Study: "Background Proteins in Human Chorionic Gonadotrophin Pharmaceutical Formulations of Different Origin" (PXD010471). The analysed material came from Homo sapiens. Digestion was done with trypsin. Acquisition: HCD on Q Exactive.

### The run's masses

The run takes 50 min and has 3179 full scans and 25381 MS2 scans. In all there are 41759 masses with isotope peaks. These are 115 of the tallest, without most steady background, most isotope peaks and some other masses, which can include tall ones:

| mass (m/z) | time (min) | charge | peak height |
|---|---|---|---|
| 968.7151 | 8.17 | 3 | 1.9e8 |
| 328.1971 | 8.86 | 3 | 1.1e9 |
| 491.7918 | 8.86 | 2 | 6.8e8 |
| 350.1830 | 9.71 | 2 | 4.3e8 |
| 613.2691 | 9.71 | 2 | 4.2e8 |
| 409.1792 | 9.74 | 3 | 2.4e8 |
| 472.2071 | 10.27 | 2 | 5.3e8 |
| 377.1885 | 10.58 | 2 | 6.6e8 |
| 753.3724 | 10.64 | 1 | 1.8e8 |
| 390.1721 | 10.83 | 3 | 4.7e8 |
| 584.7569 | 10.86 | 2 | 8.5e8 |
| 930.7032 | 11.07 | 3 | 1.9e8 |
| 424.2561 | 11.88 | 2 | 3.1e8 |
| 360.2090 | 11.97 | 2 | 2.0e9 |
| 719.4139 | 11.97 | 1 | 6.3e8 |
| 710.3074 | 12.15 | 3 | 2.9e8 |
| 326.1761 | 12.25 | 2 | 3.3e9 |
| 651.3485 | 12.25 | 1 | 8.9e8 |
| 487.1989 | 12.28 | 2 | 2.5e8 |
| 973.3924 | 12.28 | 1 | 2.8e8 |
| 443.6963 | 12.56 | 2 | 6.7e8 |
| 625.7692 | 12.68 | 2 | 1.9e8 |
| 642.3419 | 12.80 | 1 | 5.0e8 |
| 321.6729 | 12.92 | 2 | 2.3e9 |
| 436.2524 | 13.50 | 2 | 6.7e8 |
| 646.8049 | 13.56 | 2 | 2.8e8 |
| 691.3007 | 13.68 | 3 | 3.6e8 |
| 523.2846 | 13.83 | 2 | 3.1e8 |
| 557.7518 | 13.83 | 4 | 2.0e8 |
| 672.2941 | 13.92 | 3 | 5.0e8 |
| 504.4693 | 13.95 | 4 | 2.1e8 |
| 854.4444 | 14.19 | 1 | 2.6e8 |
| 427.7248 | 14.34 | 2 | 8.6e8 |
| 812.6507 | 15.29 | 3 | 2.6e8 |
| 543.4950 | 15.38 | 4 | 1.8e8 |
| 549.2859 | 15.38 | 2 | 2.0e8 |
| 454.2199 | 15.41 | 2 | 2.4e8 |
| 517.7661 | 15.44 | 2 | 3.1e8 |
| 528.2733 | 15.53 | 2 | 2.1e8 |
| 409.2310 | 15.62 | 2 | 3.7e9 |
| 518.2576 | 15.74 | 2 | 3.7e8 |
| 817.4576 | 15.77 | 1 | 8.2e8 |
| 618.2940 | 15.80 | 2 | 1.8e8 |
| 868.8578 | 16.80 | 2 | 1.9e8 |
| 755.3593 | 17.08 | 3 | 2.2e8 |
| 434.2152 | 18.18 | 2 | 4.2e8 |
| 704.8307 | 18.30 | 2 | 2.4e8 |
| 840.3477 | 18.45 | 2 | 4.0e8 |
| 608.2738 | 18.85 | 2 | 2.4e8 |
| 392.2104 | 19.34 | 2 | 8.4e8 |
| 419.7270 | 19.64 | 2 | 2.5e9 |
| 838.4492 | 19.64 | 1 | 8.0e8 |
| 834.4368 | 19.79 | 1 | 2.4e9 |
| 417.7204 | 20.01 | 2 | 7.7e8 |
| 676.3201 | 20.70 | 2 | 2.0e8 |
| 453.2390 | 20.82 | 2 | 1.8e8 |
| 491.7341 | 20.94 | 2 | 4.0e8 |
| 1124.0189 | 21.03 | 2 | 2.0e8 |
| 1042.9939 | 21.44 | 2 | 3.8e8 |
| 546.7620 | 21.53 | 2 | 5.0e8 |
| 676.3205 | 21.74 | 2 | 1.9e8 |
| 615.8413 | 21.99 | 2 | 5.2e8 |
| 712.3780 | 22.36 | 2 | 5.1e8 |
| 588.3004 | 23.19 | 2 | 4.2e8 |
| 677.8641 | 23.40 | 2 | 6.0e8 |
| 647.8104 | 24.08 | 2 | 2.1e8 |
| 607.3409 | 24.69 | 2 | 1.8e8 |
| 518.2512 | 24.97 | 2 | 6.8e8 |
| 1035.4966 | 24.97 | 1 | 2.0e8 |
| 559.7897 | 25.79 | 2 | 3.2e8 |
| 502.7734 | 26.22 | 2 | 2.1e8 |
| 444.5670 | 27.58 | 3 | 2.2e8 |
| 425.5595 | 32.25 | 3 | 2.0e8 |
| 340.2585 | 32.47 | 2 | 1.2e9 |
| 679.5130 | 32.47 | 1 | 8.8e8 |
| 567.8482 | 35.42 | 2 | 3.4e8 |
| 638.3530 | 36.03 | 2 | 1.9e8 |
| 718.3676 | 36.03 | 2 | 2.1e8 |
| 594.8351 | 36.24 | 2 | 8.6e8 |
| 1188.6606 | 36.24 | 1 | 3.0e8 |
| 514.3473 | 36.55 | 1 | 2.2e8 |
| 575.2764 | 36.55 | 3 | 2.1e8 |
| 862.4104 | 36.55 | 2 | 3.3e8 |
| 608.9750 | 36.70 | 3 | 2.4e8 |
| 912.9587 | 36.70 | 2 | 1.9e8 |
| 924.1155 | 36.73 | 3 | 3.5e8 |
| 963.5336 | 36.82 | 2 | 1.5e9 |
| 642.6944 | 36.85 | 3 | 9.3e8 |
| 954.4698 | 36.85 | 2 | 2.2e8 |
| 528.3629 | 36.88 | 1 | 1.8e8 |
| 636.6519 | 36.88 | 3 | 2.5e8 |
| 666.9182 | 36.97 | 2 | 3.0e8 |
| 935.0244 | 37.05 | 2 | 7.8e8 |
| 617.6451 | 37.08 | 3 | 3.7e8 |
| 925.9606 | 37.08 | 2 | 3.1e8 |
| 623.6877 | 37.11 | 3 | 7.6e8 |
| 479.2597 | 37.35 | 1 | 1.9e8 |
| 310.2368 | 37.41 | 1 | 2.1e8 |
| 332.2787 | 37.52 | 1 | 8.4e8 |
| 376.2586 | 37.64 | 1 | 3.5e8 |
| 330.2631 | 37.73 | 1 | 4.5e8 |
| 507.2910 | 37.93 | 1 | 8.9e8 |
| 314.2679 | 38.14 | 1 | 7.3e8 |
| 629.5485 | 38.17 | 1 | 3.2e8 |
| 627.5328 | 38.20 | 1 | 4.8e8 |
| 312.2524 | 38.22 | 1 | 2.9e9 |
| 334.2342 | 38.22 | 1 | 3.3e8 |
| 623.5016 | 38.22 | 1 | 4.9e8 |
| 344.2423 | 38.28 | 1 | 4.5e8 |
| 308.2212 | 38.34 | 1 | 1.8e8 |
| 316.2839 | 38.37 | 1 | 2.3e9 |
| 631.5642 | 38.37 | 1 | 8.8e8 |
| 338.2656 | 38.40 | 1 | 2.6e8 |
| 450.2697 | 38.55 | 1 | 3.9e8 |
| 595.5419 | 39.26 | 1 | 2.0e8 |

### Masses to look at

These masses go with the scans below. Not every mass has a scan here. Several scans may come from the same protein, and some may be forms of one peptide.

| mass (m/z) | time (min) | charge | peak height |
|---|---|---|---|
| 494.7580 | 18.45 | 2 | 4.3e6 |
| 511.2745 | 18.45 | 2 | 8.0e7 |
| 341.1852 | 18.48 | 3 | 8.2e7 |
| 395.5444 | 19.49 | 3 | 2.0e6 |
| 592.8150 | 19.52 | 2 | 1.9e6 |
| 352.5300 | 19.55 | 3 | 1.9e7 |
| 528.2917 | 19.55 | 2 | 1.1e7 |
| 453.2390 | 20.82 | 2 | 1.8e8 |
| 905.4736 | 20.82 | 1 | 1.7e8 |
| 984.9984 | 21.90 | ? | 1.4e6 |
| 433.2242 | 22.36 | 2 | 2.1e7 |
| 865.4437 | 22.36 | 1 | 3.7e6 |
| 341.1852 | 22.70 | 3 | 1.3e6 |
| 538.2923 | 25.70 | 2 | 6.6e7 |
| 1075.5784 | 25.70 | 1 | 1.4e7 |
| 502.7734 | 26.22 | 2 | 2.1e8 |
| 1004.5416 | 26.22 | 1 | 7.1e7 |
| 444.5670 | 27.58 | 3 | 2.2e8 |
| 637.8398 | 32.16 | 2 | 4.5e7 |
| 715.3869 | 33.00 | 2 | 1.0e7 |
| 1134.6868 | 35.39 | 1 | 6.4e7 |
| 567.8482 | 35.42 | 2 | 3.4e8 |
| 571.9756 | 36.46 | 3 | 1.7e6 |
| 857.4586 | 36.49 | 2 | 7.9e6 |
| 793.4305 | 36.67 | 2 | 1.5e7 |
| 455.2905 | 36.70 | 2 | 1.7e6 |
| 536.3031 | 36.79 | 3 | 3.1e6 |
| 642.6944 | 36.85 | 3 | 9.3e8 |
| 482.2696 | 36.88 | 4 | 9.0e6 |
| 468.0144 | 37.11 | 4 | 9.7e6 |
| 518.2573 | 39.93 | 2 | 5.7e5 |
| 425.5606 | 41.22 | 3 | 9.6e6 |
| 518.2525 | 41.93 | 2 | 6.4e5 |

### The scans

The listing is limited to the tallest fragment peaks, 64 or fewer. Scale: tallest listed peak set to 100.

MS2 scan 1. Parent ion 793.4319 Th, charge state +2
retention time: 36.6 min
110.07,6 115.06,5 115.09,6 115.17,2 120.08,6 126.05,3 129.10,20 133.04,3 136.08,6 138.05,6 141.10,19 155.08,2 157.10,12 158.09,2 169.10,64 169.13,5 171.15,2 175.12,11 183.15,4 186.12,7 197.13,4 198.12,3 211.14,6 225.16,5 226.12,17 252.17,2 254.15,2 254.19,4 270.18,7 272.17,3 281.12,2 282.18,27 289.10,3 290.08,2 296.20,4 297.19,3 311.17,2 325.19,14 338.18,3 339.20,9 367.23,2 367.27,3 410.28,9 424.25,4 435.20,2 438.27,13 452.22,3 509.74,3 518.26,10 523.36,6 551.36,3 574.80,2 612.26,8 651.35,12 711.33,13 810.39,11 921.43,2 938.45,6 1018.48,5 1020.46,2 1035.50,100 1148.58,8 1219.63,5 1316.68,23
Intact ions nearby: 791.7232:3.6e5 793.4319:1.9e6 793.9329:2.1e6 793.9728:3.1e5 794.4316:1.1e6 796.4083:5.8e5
Best match: GVLPALPQVVC(cam)NYR
Reliability: very high
Runners-up: none found
Annotated peaks: 175.12 (y1), 338.18 (y2), 452.22 (y3), 612.26 (y4), 711.33 (y5), 810.39 (y6), 938.45 (y7), 1035.50 (y8), 518.26 (y8++), 1148.58 (y9), 574.80 (y9++), 1219.63 (y10), 1316.68 (y11), 157.10 (b2), 270.18 (b3), 367.23 (b4), 438.27 (b5), 551.36 (b6), 158.09 (y1-NH3), 435.20 (y3-NH3), 921.43 (y7-NH3), 1018.48 (y8-NH3), 509.74 (y8-NH3++), 252.17 (b3-H2O), 129.10 (a2), 410.28 (a5), 523.36 (a6), 141.10 (PA-CO internal), 169.10 (PA internal), 183.15 (LP-CO internal), 198.12 (PQ-CO internal), 211.14 (LP internal), 226.12 (PQ internal), 282.18 (LPA internal), 325.19 (PQV internal), 339.20 (LPQ internal), 424.25 (PQVV internal), 133.04 (C(cam) immonium), 136.08 (Y immonium)

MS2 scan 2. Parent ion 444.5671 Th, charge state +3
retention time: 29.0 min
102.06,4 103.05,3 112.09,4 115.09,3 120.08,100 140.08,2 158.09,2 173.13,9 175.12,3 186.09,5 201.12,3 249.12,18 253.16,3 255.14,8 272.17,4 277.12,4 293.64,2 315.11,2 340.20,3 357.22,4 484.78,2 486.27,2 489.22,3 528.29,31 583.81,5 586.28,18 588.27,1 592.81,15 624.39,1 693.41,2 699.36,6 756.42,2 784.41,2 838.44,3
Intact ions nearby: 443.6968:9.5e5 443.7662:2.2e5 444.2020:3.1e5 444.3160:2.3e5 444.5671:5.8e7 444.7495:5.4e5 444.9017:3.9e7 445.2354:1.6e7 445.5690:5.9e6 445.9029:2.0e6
Best match: FESIRLPGC(cam)PR
Reliability: very high
Runners-up: none found
Annotated peaks: 175.12 (y1), 272.17 (y2), 489.22 (y4), 586.28 (y5), 293.64 (y5++), 699.36 (y6), 484.78 (y8++), 528.29 (y9++), 592.81 (y10++), 277.12 (b2), 158.09 (y1-NH3), 255.14 (y2-NH3), 838.44 (y7-NH3), 583.81 (y10-H2O++), 249.12 (a2), 173.13 (SI-CO internal), 201.12 (SI internal), 315.11 (PGC(cam) internal), 357.22 (SIR internal), 486.27 (ESIR internal), 102.06 (E immonium), 112.09 (R-NH3 immonium), 120.08 (F immonium)

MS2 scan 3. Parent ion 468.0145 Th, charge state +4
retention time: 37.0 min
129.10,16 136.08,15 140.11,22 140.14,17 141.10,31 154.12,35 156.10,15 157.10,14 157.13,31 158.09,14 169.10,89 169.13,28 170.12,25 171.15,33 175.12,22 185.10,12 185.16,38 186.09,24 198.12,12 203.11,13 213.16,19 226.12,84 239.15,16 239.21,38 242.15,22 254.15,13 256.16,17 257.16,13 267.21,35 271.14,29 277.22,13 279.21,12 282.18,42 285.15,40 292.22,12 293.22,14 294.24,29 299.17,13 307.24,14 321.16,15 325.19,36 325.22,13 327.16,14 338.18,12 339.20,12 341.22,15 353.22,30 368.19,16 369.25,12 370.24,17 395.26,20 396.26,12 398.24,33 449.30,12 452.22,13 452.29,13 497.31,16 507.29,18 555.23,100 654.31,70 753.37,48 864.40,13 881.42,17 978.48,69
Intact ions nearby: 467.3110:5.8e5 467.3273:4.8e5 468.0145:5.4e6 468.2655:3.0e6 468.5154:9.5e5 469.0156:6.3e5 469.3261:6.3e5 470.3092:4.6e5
Relative to scan 1, this peptide measures about 283.18 Da heavier. Shared peaks include scan 1's y1, y2 and y3.
Best match: VLQGVLPALPQVVCNYR
Reliability: very high
Runners-up: none found
Annotated peaks: 175.12 (y1), 338.18 (y2), 452.22 (y3), 555.23 (y4), 654.31 (y5), 753.37 (y6), 881.42 (y7), 978.48 (y8), 213.16 (b2), 341.22 (b3), 398.24 (b4), 497.31 (b5), 158.09 (y1-NH3), 321.16 (y2-NH3), 864.40 (y7-NH3), 185.16 (a2), 370.24 (a4), 282.18 (LPA internal), 285.15 (QGV internal), 299.17 (LQG internal), 325.19 (PQV internal), 339.20 (LPQ internal), 395.26 (LPAL internal), 507.29 (PALPQ internal), 136.08 (Y immonium)

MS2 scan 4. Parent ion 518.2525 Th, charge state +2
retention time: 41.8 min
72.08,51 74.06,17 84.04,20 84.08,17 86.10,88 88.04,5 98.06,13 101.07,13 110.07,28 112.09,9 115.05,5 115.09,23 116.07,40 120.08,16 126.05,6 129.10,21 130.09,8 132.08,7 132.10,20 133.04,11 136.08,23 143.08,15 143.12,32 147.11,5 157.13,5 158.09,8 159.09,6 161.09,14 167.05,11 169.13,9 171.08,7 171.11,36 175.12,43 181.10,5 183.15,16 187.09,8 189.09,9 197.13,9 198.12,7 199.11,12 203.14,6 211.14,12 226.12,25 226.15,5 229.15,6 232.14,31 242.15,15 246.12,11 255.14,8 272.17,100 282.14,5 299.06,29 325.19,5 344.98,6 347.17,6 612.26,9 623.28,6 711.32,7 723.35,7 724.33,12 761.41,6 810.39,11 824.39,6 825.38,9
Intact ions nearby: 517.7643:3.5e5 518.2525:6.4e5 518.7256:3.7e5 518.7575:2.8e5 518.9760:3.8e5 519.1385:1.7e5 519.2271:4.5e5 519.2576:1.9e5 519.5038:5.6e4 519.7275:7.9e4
Compared with scan 1, the neutral mass is about 550.36 Da lighter. The peaks in common include scan 1's y1, y4, y5 and y6.
Best match: PQVVC(cam)NYR
Reliability: low
Runners-up: none found
Annotated peaks: 175.12 (y1), 612.26 (y4), 711.32 (y5), 810.39 (y6), 226.12 (b2), 325.19 (b3), 158.09 (y1-NH3), 198.12 (a2), 72.08 (V immonium), 84.04 (Q-NH3 immonium), 101.07 (Q immonium), 112.09 (R-NH3 immonium), 133.04 (C(cam) immonium), 136.08 (Y immonium)

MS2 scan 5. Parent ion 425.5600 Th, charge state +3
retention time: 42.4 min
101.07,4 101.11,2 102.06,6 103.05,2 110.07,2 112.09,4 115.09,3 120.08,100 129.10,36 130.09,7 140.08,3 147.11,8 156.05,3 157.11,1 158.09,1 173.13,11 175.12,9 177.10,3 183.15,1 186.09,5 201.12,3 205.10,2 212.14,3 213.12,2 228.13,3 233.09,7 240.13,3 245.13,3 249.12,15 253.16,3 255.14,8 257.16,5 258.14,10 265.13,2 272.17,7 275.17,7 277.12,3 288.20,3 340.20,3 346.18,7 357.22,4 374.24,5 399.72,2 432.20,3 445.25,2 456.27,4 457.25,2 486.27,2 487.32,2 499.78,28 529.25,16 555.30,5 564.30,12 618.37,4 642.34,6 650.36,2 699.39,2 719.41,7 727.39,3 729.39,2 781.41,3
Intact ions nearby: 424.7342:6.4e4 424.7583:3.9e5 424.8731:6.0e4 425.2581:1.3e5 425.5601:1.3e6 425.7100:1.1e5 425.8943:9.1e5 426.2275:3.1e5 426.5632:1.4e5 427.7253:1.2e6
Against scan 2, the neutral mass is about 57.02 Da lighter. Shared peaks include that scan's b2, y1 and y2. Moved by the same mass, divided by the ion's charge: that scan's y4 to 432.20, y5 to 529.25, y5++ to 265.13, y6 to 642.34, y8++ to 456.27.
Best match: FESIRLPGCPR
Reliability: very high
Runners-up: none found
Annotated peaks: 175.12 (y1), 272.17 (y2), 432.20 (y4), 529.25 (y5), 265.13 (y5++), 642.34 (y6), 399.72 (y7++), 456.27 (y8++), 499.78 (y9++), 564.30 (y10++), 277.12 (b2), 157.11 (y1-H2O), 158.09 (y1-NH3), 255.14 (y2-NH3), 781.41 (y7-NH3), 555.30 (y10-H2O++), 729.39 (b6-NH3), 249.12 (a2), 173.13 (SI-CO internal), 201.12 (SI internal), 357.22 (SIR internal), 486.27 (ESIR internal), 102.06 (E immonium), 112.09 (R-NH3 immonium), 120.08 (F immonium)

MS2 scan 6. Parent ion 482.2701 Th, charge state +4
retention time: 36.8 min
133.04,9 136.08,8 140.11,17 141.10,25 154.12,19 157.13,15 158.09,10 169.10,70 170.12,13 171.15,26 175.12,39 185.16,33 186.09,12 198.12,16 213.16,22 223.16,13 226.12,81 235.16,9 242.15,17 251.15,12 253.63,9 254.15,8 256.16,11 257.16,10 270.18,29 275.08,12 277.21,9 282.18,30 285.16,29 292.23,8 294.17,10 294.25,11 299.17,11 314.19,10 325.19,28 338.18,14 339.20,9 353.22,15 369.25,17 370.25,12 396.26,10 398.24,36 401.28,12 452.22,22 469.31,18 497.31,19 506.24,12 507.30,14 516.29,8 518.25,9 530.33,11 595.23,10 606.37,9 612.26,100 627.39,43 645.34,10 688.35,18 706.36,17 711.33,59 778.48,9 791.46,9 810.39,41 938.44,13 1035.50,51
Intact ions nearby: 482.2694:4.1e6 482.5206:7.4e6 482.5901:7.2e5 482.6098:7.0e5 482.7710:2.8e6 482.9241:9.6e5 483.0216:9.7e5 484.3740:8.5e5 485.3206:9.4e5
Against scan 3, this peptide measures about 57.02 Da heavier. The peaks in common include that scan's b2, b4, b5, y1, y2 and y3. Moved by the same mass: scan 3's y4 to 612.26, y5 to 711.33, y6 to 810.39, y7 to 938.44, y8 to 1035.50.
Best match: VLQGVLPALPQVVC(cam)NYR
Reliability: very high
Runners-up: none found
Annotated peaks: 175.12 (y1), 338.18 (y2), 452.22 (y3), 612.26 (y4), 711.33 (y5), 810.39 (y6), 938.44 (y7), 1035.50 (y8), 518.25 (y8++), 213.16 (b2), 398.24 (b4), 497.31 (b5), 778.48 (b8), 158.09 (y1-NH3), 595.23 (y4-NH3), 185.16 (a2), 370.25 (a4), 469.31 (a5), 270.18 (GVL internal), 282.18 (LPA internal), 285.16 (QGV internal), 299.17 (LQG internal), 325.19 (PQV internal), 339.20 (LPQ internal), 133.04 (C(cam) immonium), 136.08 (Y immonium)

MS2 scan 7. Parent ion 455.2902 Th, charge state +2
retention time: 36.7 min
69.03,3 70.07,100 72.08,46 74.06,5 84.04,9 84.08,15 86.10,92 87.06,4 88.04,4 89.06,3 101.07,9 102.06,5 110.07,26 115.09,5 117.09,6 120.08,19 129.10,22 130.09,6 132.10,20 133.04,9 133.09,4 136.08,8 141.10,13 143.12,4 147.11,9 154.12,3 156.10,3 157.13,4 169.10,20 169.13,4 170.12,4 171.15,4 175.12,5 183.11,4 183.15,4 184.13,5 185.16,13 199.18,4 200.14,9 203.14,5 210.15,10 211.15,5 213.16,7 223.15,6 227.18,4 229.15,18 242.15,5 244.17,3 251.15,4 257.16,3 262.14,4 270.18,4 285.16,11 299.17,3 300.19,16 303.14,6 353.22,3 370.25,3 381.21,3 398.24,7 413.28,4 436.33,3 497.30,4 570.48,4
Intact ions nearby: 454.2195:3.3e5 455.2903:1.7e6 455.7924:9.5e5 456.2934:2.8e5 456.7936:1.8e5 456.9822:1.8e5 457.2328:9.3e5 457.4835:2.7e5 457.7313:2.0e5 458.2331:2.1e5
Against scan 3, this peptide measures about 959.46 Da lighter. The peaks in common include scan 3's b2, b4 and b5.
Best match: VLQGVLPAL
Reliability: moderate
Runners-up: none found
Annotated peaks: 132.10 (y1), 203.14 (y2), 300.19 (y3), 413.28 (y4), 213.16 (b2), 398.24 (b4), 497.30 (b5), 381.21 (b4-NH3), 185.16 (a2), 370.25 (a4), 141.10 (PA-CO internal), 169.10 (PA internal), 242.15 (LQ internal), 270.18 (GVL internal), 285.16 (QGV internal), 299.17 (LQG internal), 70.07 (P immonium), 72.08 (V immonium), 84.04 (Q-NH3 immonium), 86.10 (L/I immonium), 101.07 (Q immonium)

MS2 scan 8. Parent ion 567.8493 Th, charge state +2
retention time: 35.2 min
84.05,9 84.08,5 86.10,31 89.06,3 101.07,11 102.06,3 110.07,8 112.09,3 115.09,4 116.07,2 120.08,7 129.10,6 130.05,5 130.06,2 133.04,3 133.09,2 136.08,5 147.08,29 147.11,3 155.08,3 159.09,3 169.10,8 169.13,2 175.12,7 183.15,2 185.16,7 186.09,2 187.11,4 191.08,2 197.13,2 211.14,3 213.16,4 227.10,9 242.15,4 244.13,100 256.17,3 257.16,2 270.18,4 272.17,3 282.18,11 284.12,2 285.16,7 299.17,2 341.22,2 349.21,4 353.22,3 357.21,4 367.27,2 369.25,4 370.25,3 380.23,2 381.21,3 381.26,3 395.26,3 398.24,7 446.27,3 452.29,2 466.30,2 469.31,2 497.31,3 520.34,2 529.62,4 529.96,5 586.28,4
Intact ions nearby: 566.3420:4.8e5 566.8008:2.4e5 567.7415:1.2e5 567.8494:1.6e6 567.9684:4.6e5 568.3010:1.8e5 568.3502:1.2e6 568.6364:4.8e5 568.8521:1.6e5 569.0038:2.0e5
Against scan 3, this peptide measures about 734.34 Da lighter. The peaks in common include that scan's b2, b3, b4 and b5. Shifted by that mass: that scan's y7 to 147.08 (y1 here).
Best match: VLQGVLPALPQ
Reliability: very high
Runners-up: none found
Annotated peaks: 147.08 (y1), 244.13 (y2), 357.21 (y3), 213.16 (b2), 341.22 (b3), 398.24 (b4), 497.31 (b5), 130.05 (y1-NH3), 227.10 (y2-NH3), 380.23 (b4-H2O), 185.16 (a2), 370.25 (a4), 469.31 (a5), 169.10 (PA internal), 183.15 (LP-CO internal), 186.09 (QG internal), 211.14 (LP internal), 242.15 (LQ internal), 270.18 (GVL internal), 282.18 (LPA internal), 285.16 (QGV internal), 299.17 (LQG internal), 395.26 (LPAL internal), 84.05 (Q-NH3 immonium), 86.10 (L/I immonium), 101.07 (Q immonium)

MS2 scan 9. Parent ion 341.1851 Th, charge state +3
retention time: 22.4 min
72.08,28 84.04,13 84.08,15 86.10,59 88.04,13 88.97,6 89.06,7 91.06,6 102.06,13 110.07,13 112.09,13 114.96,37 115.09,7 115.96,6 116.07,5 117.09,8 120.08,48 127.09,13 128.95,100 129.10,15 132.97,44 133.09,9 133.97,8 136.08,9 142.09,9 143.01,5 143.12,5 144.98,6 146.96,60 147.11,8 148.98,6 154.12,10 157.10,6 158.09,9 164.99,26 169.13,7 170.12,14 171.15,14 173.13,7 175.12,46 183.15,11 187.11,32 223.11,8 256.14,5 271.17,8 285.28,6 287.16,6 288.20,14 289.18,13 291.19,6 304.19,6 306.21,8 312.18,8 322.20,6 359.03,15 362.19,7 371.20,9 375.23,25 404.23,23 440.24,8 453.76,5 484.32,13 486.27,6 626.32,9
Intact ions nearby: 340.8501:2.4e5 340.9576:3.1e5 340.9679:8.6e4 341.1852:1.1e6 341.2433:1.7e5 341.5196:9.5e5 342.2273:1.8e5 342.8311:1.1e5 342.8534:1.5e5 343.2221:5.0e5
Best match: DVRFESIR
Reliability: very high
Runners-up: none found
Annotated peaks: 175.12 (y1), 375.23 (y3), 404.23 (y6++), 453.76 (y7++), 371.20 (b3), 158.09 (y1-NH3), 486.27 (y4-H2O), 88.04 (a1), 187.11 (a2), 72.08 (V immonium), 84.04 (E-H2O immonium), 86.10 (L/I immonium), 102.06 (E immonium), 112.09 (R-NH3 immonium), 120.08 (F immonium)

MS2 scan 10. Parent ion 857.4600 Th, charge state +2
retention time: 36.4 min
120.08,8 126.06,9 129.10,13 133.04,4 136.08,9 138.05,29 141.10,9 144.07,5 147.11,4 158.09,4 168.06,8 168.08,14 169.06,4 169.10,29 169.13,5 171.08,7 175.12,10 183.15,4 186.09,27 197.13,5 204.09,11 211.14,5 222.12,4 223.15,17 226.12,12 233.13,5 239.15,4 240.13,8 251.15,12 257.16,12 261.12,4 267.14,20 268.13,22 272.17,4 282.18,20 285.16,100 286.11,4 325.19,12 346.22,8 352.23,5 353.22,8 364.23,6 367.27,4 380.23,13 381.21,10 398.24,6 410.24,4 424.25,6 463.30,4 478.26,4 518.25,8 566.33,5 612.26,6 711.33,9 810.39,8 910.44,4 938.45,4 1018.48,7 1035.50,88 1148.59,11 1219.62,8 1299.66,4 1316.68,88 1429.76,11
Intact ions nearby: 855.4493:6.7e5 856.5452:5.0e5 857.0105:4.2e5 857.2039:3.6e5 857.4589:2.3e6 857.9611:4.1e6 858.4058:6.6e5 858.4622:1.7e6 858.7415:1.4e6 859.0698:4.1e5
Against scan 1, the neutral mass is about 128.06 Da heavier. Recurring here: that scan's y5, y6, y7, y8, y8++, y9, y10 and y11. Shifted by that mass: that scan's b2 to 285.16 (b3 here), b3 to 398.24 (b4 here), b5 to 566.33 (b6 here).
Best match: QGVLPALPQVVC(cam)NYR
Reliability: very high
Runners-up: none found
Annotated peaks: 175.12 (y1), 612.26 (y4), 711.33 (y5), 810.39 (y6), 938.45 (y7), 1035.50 (y8), 518.25 (y8++), 1148.59 (y9), 1219.62 (y10), 1316.68 (y11), 1429.76 (y12), 186.09 (b2), 285.16 (b3), 398.24 (b4), 566.33 (b6), 1018.48 (y8-NH3), 1299.66 (y11-NH3), 168.08 (b2-H2O), 169.06 (b2-NH3), 267.14 (b3-H2O), 268.13 (b3-NH3), 380.23 (b4-H2O), 381.21 (b4-NH3), 478.26 (b5-NH3), 158.09 (a2), 257.16 (a3), 141.10 (PA-CO internal), 169.10 (PA internal), 183.15 (LP-CO internal), 211.14 (LP internal), 226.12 (PQ internal), 282.18 (LPA internal), 325.19 (PQV internal), 410.24 (ALPQ internal), 424.25 (PQVV internal), 133.04 (C(cam) immonium), 136.08 (Y immonium)

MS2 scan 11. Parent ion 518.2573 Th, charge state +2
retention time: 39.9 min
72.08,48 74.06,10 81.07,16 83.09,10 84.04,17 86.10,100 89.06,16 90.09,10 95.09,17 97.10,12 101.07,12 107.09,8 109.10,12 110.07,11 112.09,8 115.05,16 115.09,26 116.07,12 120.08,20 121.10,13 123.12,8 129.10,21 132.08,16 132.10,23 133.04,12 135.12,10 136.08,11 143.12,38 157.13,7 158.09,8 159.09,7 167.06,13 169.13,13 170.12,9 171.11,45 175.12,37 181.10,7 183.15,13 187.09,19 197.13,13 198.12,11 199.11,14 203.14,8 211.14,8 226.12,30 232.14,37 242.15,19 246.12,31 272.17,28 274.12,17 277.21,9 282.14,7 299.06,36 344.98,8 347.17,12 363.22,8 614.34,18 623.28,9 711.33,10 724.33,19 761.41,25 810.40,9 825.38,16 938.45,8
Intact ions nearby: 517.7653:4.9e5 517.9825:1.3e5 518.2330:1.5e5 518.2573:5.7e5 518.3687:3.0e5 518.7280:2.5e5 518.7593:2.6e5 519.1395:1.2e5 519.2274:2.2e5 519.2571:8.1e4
Relative to scan 1, the neutral mass is about 550.35 Da lighter. Shared peaks include scan 1's y1, y5, y6 and y7.
Best match: PQVVC(cam)NYR
Reliability: moderate
Runners-up: none found
Annotated peaks: 175.12 (y1), 711.33 (y5), 810.40 (y6), 938.45 (y7), 226.12 (b2), 158.09 (y1-NH3), 198.12 (a2), 72.08 (V immonium), 84.04 (Q-NH3 immonium), 101.07 (Q immonium), 112.09 (R-NH3 immonium), 133.04 (C(cam) immonium), 136.08 (Y immonium)

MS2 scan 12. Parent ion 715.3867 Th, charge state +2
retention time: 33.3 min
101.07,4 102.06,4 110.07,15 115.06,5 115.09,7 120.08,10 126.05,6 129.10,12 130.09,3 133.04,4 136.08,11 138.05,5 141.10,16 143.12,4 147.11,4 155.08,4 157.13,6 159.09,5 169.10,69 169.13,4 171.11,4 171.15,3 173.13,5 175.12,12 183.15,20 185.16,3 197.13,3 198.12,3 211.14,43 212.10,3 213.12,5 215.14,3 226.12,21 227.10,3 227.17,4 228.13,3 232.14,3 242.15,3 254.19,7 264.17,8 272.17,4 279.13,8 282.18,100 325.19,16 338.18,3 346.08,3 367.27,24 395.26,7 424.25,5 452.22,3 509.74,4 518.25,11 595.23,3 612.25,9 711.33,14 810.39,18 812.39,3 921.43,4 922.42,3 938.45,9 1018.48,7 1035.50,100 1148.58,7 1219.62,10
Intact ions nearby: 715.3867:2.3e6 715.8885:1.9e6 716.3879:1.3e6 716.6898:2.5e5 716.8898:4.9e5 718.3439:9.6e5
Relative to scan 1, the neutral mass is about 156.09 Da lighter. Shared peaks include that scan's y4, y5, y6, y7, y8, y8++, y9 and y10. Moved by the same mass: scan 1's b4 to 211.14 (b2 here), b5 to 282.18 (b3 here), b6 to 395.26 (b4 here).
Best match: LPALPQVVC(cam)NYR
Reliability: very high
Runners-up: none found
Annotated peaks: 175.12 (y1), 338.18 (y2), 452.22 (y3), 612.25 (y4), 711.33 (y5), 810.39 (y6), 938.45 (y7), 1035.50 (y8), 518.25 (y8++), 1148.58 (y9), 1219.62 (y10), 211.14 (b2), 282.18 (b3), 395.26 (b4), 595.23 (y4-NH3), 921.43 (y7-NH3), 1018.48 (y8-NH3), 509.74 (y8-NH3++), 264.17 (b3-H2O), 183.15 (a2), 254.19 (a3), 367.27 (a4), 141.10 (PA-CO internal), 169.10 (PA internal), 198.12 (PQ-CO internal), 226.12 (PQ internal), 228.13 (QV internal), 325.19 (PQV internal), 424.25 (PQVV internal), 101.07 (Q immonium), 133.04 (C(cam) immonium), 136.08 (Y immonium)

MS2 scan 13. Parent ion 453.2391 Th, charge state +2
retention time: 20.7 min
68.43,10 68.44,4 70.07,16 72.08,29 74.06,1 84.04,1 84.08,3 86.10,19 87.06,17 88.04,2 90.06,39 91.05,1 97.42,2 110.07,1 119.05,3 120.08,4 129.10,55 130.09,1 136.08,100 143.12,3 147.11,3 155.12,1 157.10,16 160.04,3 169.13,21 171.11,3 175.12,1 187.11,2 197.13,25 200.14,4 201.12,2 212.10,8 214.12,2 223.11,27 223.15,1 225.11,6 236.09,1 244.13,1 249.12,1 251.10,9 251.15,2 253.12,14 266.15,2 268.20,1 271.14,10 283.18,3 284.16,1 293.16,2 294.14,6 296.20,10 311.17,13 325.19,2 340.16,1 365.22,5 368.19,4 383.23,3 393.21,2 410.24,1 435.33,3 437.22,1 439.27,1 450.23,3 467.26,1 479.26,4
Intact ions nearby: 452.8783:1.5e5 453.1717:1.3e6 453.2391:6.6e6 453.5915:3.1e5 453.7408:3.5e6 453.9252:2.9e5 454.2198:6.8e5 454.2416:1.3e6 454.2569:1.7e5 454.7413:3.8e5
Best match: GVNPVVSYA
Reliability: very high
Runners-up: none found
Annotated peaks: 90.06 (y1), 253.12 (y2), 157.10 (b2), 271.14 (b3), 368.19 (b4), 467.26 (b5), 450.23 (b5-NH3), 129.10 (a2), 439.27 (a5), 169.13 (PV-CO internal), 187.11 (VS internal), 197.13 (PV internal), 212.10 (NP internal), 214.12 (VN internal), 223.11 (SY-CO internal), 251.10 (SY internal), 296.20 (PVV internal), 311.17 (VNP internal), 383.23 (PVVS internal), 410.24 (VNPV internal), 70.07 (P immonium), 72.08 (V immonium), 87.06 (N immonium), 136.08 (Y immonium)

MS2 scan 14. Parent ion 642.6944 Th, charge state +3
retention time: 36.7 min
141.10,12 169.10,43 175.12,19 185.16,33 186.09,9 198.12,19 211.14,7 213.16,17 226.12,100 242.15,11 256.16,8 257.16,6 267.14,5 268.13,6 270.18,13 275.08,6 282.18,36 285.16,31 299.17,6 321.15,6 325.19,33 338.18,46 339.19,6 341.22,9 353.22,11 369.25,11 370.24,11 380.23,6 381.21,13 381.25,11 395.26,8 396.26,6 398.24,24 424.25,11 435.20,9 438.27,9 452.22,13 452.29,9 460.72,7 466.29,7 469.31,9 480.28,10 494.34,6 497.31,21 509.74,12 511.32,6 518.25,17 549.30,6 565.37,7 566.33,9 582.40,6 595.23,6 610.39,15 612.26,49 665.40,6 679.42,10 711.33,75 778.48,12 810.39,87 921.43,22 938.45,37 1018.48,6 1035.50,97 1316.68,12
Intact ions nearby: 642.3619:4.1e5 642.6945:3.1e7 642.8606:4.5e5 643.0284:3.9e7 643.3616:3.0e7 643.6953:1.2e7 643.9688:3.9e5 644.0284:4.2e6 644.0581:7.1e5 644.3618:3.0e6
The same neutral mass as scan 6, in a different charge state and at about the same time. Shared peaks include that scan's y2, y3, y4, y5, y6, y7, y8 and y8++.
Best match: VLQGVLPALPQVVC(cam)NYR
Reliability: very high
Runners-up: none found
Annotated peaks: 175.12 (y1), 338.18 (y2), 452.22 (y3), 612.26 (y4), 711.33 (y5), 810.39 (y6), 938.45 (y7), 1035.50 (y8), 518.25 (y8++), 1316.68 (y11), 213.16 (b2), 341.22 (b3), 398.24 (b4), 497.31 (b5), 610.39 (b6), 778.48 (b8), 321.15 (y2-NH3), 435.20 (y3-NH3), 595.23 (y4-NH3), 921.43 (y7-NH3), 1018.48 (y8-NH3), 509.74 (y8-NH3++), 380.23 (b4-H2O), 381.21 (b4-NH3), 480.28 (b5-NH3), 185.16 (a2), 370.24 (a4), 469.31 (a5), 582.40 (a6), 141.10 (PA-CO internal), 169.10 (PA internal), 186.09 (QG internal), 198.12 (PQ-CO internal), 211.14 (LP internal), 226.12 (PQ internal), 242.15 (LQ internal), 270.18 (GVL internal), 275.08 (C(cam)N internal), 282.18 (LPA internal), 285.16 (QGV internal), 299.17 (LQG internal), 325.19 (PQV internal), 381.25 (VLPA internal), 395.26 (LPAL internal), 424.25 (PQVV internal), 438.27 (LPQV internal)

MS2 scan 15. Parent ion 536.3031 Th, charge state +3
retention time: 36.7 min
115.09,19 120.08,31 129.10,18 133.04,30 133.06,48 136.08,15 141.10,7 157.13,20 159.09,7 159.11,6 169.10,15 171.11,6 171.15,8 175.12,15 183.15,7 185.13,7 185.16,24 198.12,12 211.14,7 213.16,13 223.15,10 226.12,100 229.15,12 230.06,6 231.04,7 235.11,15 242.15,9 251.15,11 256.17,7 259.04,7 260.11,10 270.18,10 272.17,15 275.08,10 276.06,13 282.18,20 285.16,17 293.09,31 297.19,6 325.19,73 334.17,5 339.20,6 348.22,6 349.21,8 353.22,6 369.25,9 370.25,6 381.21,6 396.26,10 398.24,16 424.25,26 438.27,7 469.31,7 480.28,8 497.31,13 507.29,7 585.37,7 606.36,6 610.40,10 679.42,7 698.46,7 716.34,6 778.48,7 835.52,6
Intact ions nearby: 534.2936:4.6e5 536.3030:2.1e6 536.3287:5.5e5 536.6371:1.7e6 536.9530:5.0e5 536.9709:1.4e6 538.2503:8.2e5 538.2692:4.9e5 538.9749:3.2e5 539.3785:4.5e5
Relative to scan 3, the neutral mass is about 262.14 Da lighter. The peaks in common include that scan's b2, b4 and b5. Shifted by that mass: that scan's y4 to 293.09 (y2 here), y8 to 716.34 (y6 here).
Best match: VLQGVLPALPQVVC(cam)N
Reliability: very high
Runners-up: none found
Annotated peaks: 133.06 (y1), 293.09 (y2), 716.34 (y6), 213.16 (b2), 398.24 (b4), 497.31 (b5), 610.40 (b6), 778.48 (b8), 275.08 (y2-H2O), 276.06 (y2-NH3), 381.21 (b4-NH3), 480.28 (b5-NH3), 185.16 (a2), 370.25 (a4), 469.31 (a5), 270.18 (GVL internal), 282.18 (LPA internal), 285.16 (QGV internal), 325.19 (PQV internal), 339.20 (LPQ internal), 424.25 (PQVV internal), 438.27 (LPQV internal), 507.29 (PALPQ internal), 606.36 (PALPQV internal), 133.04 (C(cam) immonium)

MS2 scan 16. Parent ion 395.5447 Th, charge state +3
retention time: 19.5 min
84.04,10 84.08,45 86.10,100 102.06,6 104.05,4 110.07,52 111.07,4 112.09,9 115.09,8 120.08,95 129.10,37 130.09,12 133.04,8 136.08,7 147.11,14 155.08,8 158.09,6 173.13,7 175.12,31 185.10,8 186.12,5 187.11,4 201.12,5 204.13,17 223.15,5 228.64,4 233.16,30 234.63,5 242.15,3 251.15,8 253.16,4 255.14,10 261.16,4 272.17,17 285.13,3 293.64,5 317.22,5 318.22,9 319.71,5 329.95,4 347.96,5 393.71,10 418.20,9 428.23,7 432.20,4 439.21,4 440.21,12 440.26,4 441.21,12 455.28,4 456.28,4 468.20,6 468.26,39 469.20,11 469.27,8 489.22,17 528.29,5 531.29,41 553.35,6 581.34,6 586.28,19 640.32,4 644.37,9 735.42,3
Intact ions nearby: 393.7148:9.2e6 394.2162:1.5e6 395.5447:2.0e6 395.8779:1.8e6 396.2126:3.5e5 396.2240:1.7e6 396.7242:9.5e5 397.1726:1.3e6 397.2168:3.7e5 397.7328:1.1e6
Relative to scan 2, this peptide measures about 147.07 Da lighter. The peaks in common include scan 2's y1, y2, y4, y5, y5++ and y9++.
Best match: ESIRLPGC(cam)PR
Reliability: very high
Runners-up: none found
Annotated peaks: 175.12 (y1), 272.17 (y2), 432.20 (y3), 489.22 (y4), 586.28 (y5), 293.64 (y5++), 428.23 (y7++), 528.29 (y9++), 158.09 (y1-NH3), 255.14 (y2-NH3), 468.26 (b4-H2O), 234.63 (b4-H2O++), 581.34 (b5-H2O), 735.42 (b7-H2O), 102.06 (a1), 84.04 (E-H2O immonium), 86.10 (L/I immonium), 112.09 (R-NH3 immonium), 133.04 (C(cam) immonium)

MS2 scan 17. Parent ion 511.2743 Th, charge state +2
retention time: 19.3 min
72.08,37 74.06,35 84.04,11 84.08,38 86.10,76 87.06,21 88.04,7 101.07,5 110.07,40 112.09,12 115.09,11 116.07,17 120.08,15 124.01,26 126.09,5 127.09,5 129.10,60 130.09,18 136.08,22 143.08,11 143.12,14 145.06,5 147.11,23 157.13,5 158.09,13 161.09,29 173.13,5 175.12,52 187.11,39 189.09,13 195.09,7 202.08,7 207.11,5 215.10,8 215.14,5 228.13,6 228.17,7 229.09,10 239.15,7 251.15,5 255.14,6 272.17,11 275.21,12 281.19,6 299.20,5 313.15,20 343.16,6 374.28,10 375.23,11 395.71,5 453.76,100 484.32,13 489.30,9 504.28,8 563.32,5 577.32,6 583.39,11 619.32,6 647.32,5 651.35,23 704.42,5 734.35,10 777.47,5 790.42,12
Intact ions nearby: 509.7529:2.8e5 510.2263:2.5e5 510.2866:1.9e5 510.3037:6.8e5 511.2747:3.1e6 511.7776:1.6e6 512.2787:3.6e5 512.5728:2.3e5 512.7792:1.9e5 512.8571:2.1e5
Same neutral mass as scan 9, at another charge, but 3 min earlier. Recurring here: scan 9's y1, y3 and y7++.
Best match: DVRFESIR
Reliability: very high
Runners-up: none found
Annotated peaks: 175.12 (y1), 375.23 (y3), 504.28 (y4), 651.35 (y5), 453.76 (y7++), 215.10 (b2), 647.32 (b5), 734.35 (b6), 158.09 (y1-NH3), 790.42 (y6-NH3), 395.71 (y6-NH3++), 88.04 (a1), 187.11 (a2), 619.32 (a5), 72.08 (V immonium), 84.04 (E-H2O immonium), 86.10 (L/I immonium), 112.09 (R-NH3 immonium), 120.08 (F immonium)

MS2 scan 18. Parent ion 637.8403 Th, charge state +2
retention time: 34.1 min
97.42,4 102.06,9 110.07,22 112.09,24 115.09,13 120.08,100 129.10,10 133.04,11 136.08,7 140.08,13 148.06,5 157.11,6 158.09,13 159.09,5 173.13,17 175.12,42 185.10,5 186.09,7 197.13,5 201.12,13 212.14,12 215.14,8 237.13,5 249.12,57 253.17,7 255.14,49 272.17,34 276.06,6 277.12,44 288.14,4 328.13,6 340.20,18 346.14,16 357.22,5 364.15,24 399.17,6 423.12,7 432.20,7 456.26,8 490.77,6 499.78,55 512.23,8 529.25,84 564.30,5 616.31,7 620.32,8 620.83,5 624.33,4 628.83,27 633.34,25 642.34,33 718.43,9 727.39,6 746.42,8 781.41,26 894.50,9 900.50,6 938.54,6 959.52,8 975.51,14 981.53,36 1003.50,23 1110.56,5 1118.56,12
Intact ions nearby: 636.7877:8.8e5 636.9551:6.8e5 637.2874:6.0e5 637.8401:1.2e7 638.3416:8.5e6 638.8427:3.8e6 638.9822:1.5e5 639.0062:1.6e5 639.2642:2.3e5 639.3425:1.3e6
The same neutral mass as scan 5, in a different charge state, but 8 min earlier. Recurring here: that scan's y1, y2, y4, y5, y6, y8++, y9++ and y10++.
Best match: FESIRLPGCPR
Reliability: very high
Runners-up: none found
Annotated peaks: 175.12 (y1), 272.17 (y2), 432.20 (y4), 529.25 (y5), 642.34 (y6), 456.26 (y8++), 499.78 (y9++), 564.30 (y10++), 277.12 (b2), 364.15 (b3), 633.34 (b5), 746.42 (b6), 1003.50 (b9), 157.11 (y1-H2O), 158.09 (y1-NH3), 255.14 (y2-NH3), 512.23 (y5-NH3), 781.41 (y7-NH3), 894.50 (y8-NH3), 981.53 (y9-NH3), 490.77 (y9-H2O++), 1110.56 (y10-NH3), 346.14 (b3-H2O), 616.31 (b5-NH3), 249.12 (a2), 975.51 (a9), 628.83 (p-H2O++), 173.13 (SI-CO internal), 201.12 (SI internal), 357.22 (SIR internal), 102.06 (E immonium), 112.09 (R-NH3 immonium), 120.08 (F immonium)

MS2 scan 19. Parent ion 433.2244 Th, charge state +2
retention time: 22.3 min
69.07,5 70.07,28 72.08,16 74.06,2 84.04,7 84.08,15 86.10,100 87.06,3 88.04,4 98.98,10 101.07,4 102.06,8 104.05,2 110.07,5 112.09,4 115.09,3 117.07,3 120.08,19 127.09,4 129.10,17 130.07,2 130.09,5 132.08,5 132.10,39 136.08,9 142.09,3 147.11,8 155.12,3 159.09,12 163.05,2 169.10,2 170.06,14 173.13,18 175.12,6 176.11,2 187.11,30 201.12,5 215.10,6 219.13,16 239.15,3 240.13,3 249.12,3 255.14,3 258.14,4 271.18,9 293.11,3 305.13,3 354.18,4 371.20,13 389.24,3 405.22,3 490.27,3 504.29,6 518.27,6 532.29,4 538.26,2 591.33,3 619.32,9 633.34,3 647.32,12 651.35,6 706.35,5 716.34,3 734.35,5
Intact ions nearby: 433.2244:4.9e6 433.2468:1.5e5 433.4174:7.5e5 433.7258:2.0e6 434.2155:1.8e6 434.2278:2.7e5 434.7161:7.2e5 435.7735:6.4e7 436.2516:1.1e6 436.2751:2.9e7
Against scan 17, the neutral mass is about 156.10 Da lighter. The peaks in common include scan 17's b2, b5 and b6. Moved by the same mass: scan 17's y3 to 219.13 (y2 here).
Best match: DVRFESI
Reliability: high
Runners-up: none found
Annotated peaks: 132.10 (y1), 219.13 (y2), 651.35 (y5), 215.10 (b2), 371.20 (b3), 518.27 (b4), 647.32 (b5), 734.35 (b6), 201.12 (y2-H2O), 633.34 (y5-H2O), 354.18 (b3-NH3), 716.34 (b6-H2O), 88.04 (a1), 187.11 (a2), 490.27 (a4), 619.32 (a5), 706.35 (a6), 532.29 (VRFE internal), 72.08 (V immonium), 84.04 (E-H2O immonium), 86.10 (L/I immonium), 102.06 (E immonium), 112.09 (R-NH3 immonium), 120.08 (F immonium)

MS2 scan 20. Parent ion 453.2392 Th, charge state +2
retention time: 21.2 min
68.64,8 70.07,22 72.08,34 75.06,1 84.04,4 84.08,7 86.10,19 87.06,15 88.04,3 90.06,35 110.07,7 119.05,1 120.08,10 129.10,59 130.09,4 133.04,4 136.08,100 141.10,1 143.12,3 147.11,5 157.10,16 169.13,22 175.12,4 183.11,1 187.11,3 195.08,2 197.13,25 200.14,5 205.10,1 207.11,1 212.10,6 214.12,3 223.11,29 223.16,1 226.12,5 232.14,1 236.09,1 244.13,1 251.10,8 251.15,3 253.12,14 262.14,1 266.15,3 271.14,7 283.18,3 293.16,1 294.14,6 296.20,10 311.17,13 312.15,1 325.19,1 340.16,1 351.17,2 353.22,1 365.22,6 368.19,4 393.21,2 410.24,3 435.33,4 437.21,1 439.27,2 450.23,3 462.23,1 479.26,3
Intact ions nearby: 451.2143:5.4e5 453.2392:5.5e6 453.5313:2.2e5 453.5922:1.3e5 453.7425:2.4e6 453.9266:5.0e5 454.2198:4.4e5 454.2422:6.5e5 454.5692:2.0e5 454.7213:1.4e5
Same precursor as scan 13. Shared peaks include that scan's b2, b3, b4, y1 and y2.
Best match: GVNPVVSYA
Reliability: high
Runners-up: none found
Annotated peaks: 90.06 (y1), 253.12 (y2), 157.10 (b2), 271.14 (b3), 368.19 (b4), 351.17 (b4-NH3), 450.23 (b5-NH3), 129.10 (a2), 169.13 (PV-CO internal), 187.11 (VS internal), 197.13 (PV internal), 212.10 (NP internal), 214.12 (VN internal), 223.11 (SY-CO internal), 251.10 (SY internal), 296.20 (PVV internal), 311.17 (VNP internal), 410.24 (VNPV internal), 70.07 (P immonium), 72.08 (V immonium), 87.06 (N immonium), 136.08 (Y immonium)

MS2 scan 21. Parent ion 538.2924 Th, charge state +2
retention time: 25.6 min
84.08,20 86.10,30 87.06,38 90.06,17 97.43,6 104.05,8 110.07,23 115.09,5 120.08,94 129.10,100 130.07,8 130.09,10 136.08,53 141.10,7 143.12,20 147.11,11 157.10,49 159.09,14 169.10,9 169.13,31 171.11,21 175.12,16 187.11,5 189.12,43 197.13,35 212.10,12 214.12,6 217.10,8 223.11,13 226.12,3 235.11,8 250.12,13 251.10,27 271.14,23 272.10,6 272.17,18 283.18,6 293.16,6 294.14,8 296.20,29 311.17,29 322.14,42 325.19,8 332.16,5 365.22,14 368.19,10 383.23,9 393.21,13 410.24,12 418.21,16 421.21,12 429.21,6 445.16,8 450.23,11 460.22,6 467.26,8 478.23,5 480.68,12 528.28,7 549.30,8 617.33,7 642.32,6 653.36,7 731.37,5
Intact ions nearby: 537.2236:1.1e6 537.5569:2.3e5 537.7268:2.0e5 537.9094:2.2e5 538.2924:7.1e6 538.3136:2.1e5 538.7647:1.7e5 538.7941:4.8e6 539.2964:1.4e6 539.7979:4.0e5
Relative to scan 20, this peptide measures about 170.11 Da heavier. Recurring here: scan 20's b2, b3, b4 and y1.
Best match: GVNPVVSYAVA
Reliability: very high
Runners-up: none found
Annotated peaks: 90.06 (y1), 189.12 (y2), 157.10 (b2), 271.14 (b3), 368.19 (b4), 467.26 (b5), 653.36 (b7), 171.11 (y2-H2O), 450.23 (b5-NH3), 549.30 (b6-NH3), 129.10 (a2), 296.20 (PVV internal), 311.17 (VNP internal), 322.14 (SYA internal), 383.23 (PVVS internal), 410.24 (VNPV internal), 421.21 (VSYA internal), 617.33 (PVVSYA internal), 87.06 (N immonium), 136.08 (Y immonium)

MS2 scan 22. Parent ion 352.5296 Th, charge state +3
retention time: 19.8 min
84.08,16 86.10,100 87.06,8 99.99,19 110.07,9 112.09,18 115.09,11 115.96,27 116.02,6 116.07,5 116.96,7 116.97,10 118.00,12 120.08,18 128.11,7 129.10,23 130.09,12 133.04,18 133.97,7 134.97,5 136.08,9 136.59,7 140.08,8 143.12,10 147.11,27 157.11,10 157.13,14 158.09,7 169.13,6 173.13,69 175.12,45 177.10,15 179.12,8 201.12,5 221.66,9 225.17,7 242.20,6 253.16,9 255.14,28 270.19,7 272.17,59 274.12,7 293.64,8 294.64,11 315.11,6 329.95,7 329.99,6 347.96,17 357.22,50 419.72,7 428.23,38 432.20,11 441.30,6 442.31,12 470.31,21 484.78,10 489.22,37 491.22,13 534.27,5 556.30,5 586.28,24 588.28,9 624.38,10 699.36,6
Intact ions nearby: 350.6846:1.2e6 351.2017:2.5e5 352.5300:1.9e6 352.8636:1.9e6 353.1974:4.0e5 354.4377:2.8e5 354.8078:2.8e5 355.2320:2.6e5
Relative to scan 16, this peptide measures about 129.05 Da lighter. Shared peaks include that scan's y1, y2, y3, y4, y5, y5++ and y7++.
Best match: SIRLPGC(cam)PR
Reliability: very high
Runners-up: none found
Annotated peaks: 175.12 (y1), 272.17 (y2), 136.59 (y2++), 432.20 (y3), 489.22 (y4), 586.28 (y5), 293.64 (y5++), 699.36 (y6), 428.23 (y7++), 484.78 (y8++), 201.12 (b2), 357.22 (b3), 179.12 (b3++), 470.31 (b4), 624.38 (b6), 157.11 (y1-H2O), 158.09 (y1-NH3), 255.14 (y2-NH3), 419.72 (y7-NH3++), 173.13 (a2), 442.31 (a4), 242.20 (IR-CO internal), 270.19 (IR internal), 315.11 (PGC(cam) internal), 86.10 (L/I immonium), 112.09 (R-NH3 immonium), 133.04 (C(cam) immonium)

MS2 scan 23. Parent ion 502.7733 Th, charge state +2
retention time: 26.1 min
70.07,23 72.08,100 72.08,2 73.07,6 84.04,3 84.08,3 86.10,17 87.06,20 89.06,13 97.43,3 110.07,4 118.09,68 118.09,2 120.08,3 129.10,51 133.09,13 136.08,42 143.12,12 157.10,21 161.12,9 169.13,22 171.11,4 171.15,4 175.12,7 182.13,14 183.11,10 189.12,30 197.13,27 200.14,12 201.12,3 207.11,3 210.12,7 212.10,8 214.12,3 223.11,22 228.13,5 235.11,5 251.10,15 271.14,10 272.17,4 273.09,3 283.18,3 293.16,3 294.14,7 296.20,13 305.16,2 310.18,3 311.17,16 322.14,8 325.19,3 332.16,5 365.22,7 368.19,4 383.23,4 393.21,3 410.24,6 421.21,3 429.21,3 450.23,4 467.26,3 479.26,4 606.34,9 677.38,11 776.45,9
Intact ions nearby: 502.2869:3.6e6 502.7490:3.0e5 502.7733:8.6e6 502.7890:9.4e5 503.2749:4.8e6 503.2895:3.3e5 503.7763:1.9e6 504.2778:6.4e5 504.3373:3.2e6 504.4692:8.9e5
Relative to scan 21, this peptide measures about 71.04 Da lighter. Shared peaks include that scan's b2, b3, b4 and b5. Shifted by that mass: that scan's y2 to 118.09 (y1 here).
Best match: GVNPVVSYAV
Reliability: very high
Runners-up: none found
Annotated peaks: 118.09 (y1), 189.12 (y2), 157.10 (b2), 271.14 (b3), 368.19 (b4), 467.26 (b5), 171.11 (y2-H2O), 421.21 (y4-H2O), 450.23 (b5-NH3), 129.10 (a2), 169.13 (PV-CO internal), 197.13 (PV internal), 207.11 (YA-CO internal), 212.10 (NP internal), 214.12 (VN internal), 223.11 (SY-CO internal), 235.11 (YA internal), 251.10 (SY internal), 296.20 (PVV internal), 311.17 (VNP internal), 322.14 (SYA internal), 383.23 (PVVS internal), 410.24 (VNPV internal), 70.07 (P immonium), 72.08 (V immonium), 87.06 (N immonium), 136.08 (Y immonium)

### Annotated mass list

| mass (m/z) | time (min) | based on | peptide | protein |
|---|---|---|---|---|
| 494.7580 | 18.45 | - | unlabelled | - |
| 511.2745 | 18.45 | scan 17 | DVRFESIR | CGB3 (or a close relative) |
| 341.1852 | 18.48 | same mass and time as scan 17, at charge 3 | DVRFESIR | CGB3 (or a close relative) |
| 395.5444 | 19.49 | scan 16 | ESIRLPGC(cam)PR | CGB3 (or a close relative) |
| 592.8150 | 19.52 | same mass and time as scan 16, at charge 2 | ESIRLPGC(cam)PR | CGB3 (or a close relative) |
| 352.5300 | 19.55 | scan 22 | SIRLPGC(cam)PR | CGB3 (or a close relative) |
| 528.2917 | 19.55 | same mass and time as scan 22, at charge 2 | SIRLPGC(cam)PR | CGB3 (or a close relative) |
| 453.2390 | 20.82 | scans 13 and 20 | GVNPVVSYA | CGB3 (or a close relative) |
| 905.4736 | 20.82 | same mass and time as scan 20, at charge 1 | GVNPVVSYA | CGB3 (or a close relative) |
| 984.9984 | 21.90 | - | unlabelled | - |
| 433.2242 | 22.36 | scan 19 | DVRFESI | CGB3 (or a close relative) |
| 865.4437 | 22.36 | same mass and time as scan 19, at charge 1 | DVRFESI | CGB3 (or a close relative) |
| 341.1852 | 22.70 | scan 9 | DVRFESIR | CGB3 (or a close relative) |
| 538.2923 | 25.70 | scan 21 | GVNPVVSYAVA | CGB3 (or a close relative) |
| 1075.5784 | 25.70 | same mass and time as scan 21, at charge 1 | GVNPVVSYAVA | CGB3 (or a close relative) |
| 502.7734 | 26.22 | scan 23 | GVNPVVSYAV | CGB3 (or a close relative) |
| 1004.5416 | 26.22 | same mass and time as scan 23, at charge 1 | GVNPVVSYAV | CGB3 (or a close relative) |
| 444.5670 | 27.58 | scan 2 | FESIRLPGC(cam)PR | CGB3 (or a close relative) |
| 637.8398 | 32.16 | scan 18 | FESIRLPGCPR | CGB3 (or a close relative) |
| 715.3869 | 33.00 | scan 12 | LPALPQVVC(cam)NYR | CGB3 (or a close relative) |
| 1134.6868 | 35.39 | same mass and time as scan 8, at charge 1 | VLQGVLPALPQ | CGB3 (or a close relative) |
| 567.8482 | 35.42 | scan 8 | VLQGVLPALPQ | CGB3 (or a close relative) |
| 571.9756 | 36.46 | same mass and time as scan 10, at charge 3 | QGVLPALPQVVC(cam)NYR | CGB3 (or a close relative) |
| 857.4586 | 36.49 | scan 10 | QGVLPALPQVVC(cam)NYR | CGB3 (or a close relative) |
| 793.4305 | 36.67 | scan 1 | GVLPALPQVVC(cam)NYR | CGB3 (or a close relative) |
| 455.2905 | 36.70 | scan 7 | VLQGVLPAL (uncertain) | CGB3 (or a close relative), if the peptide is right |
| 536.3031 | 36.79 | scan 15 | VLQGVLPALPQVVC(cam)N | CGB3 (or a close relative) |
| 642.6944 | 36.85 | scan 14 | VLQGVLPALPQVVC(cam)NYR | CGB3 (or a close relative) |
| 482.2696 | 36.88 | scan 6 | VLQGVLPALPQVVC(cam)NYR | CGB3 (or a close relative) |
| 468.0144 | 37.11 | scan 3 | VLQGVLPALPQVVCNYR | CGB3 (or a close relative) |
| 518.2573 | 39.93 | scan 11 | PQVVC(cam)NYR (uncertain) | CGB3 (or a close relative), if the peptide is right |
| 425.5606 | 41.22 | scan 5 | FESIRLPGCPR | CGB3 (or a close relative) |
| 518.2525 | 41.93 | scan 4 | PQVVC(cam)NYR (uncertain) | CGB3 (or a close relative), if the peptide is right |

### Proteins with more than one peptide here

- Scans 1, 2, 3, 5, 6, 8, 9, 10, 12, 13, 14, 15, 16, 17, 18, 19, 20, 21, 22 and 23: 14 peptides of Choriogonadotropin subunit beta 3 (CGB3, P0DN86). These scans cover residues 64-105 of its 165 residues. Each could also come from a close relative. Scans 4, 7 and 11 may belong here too.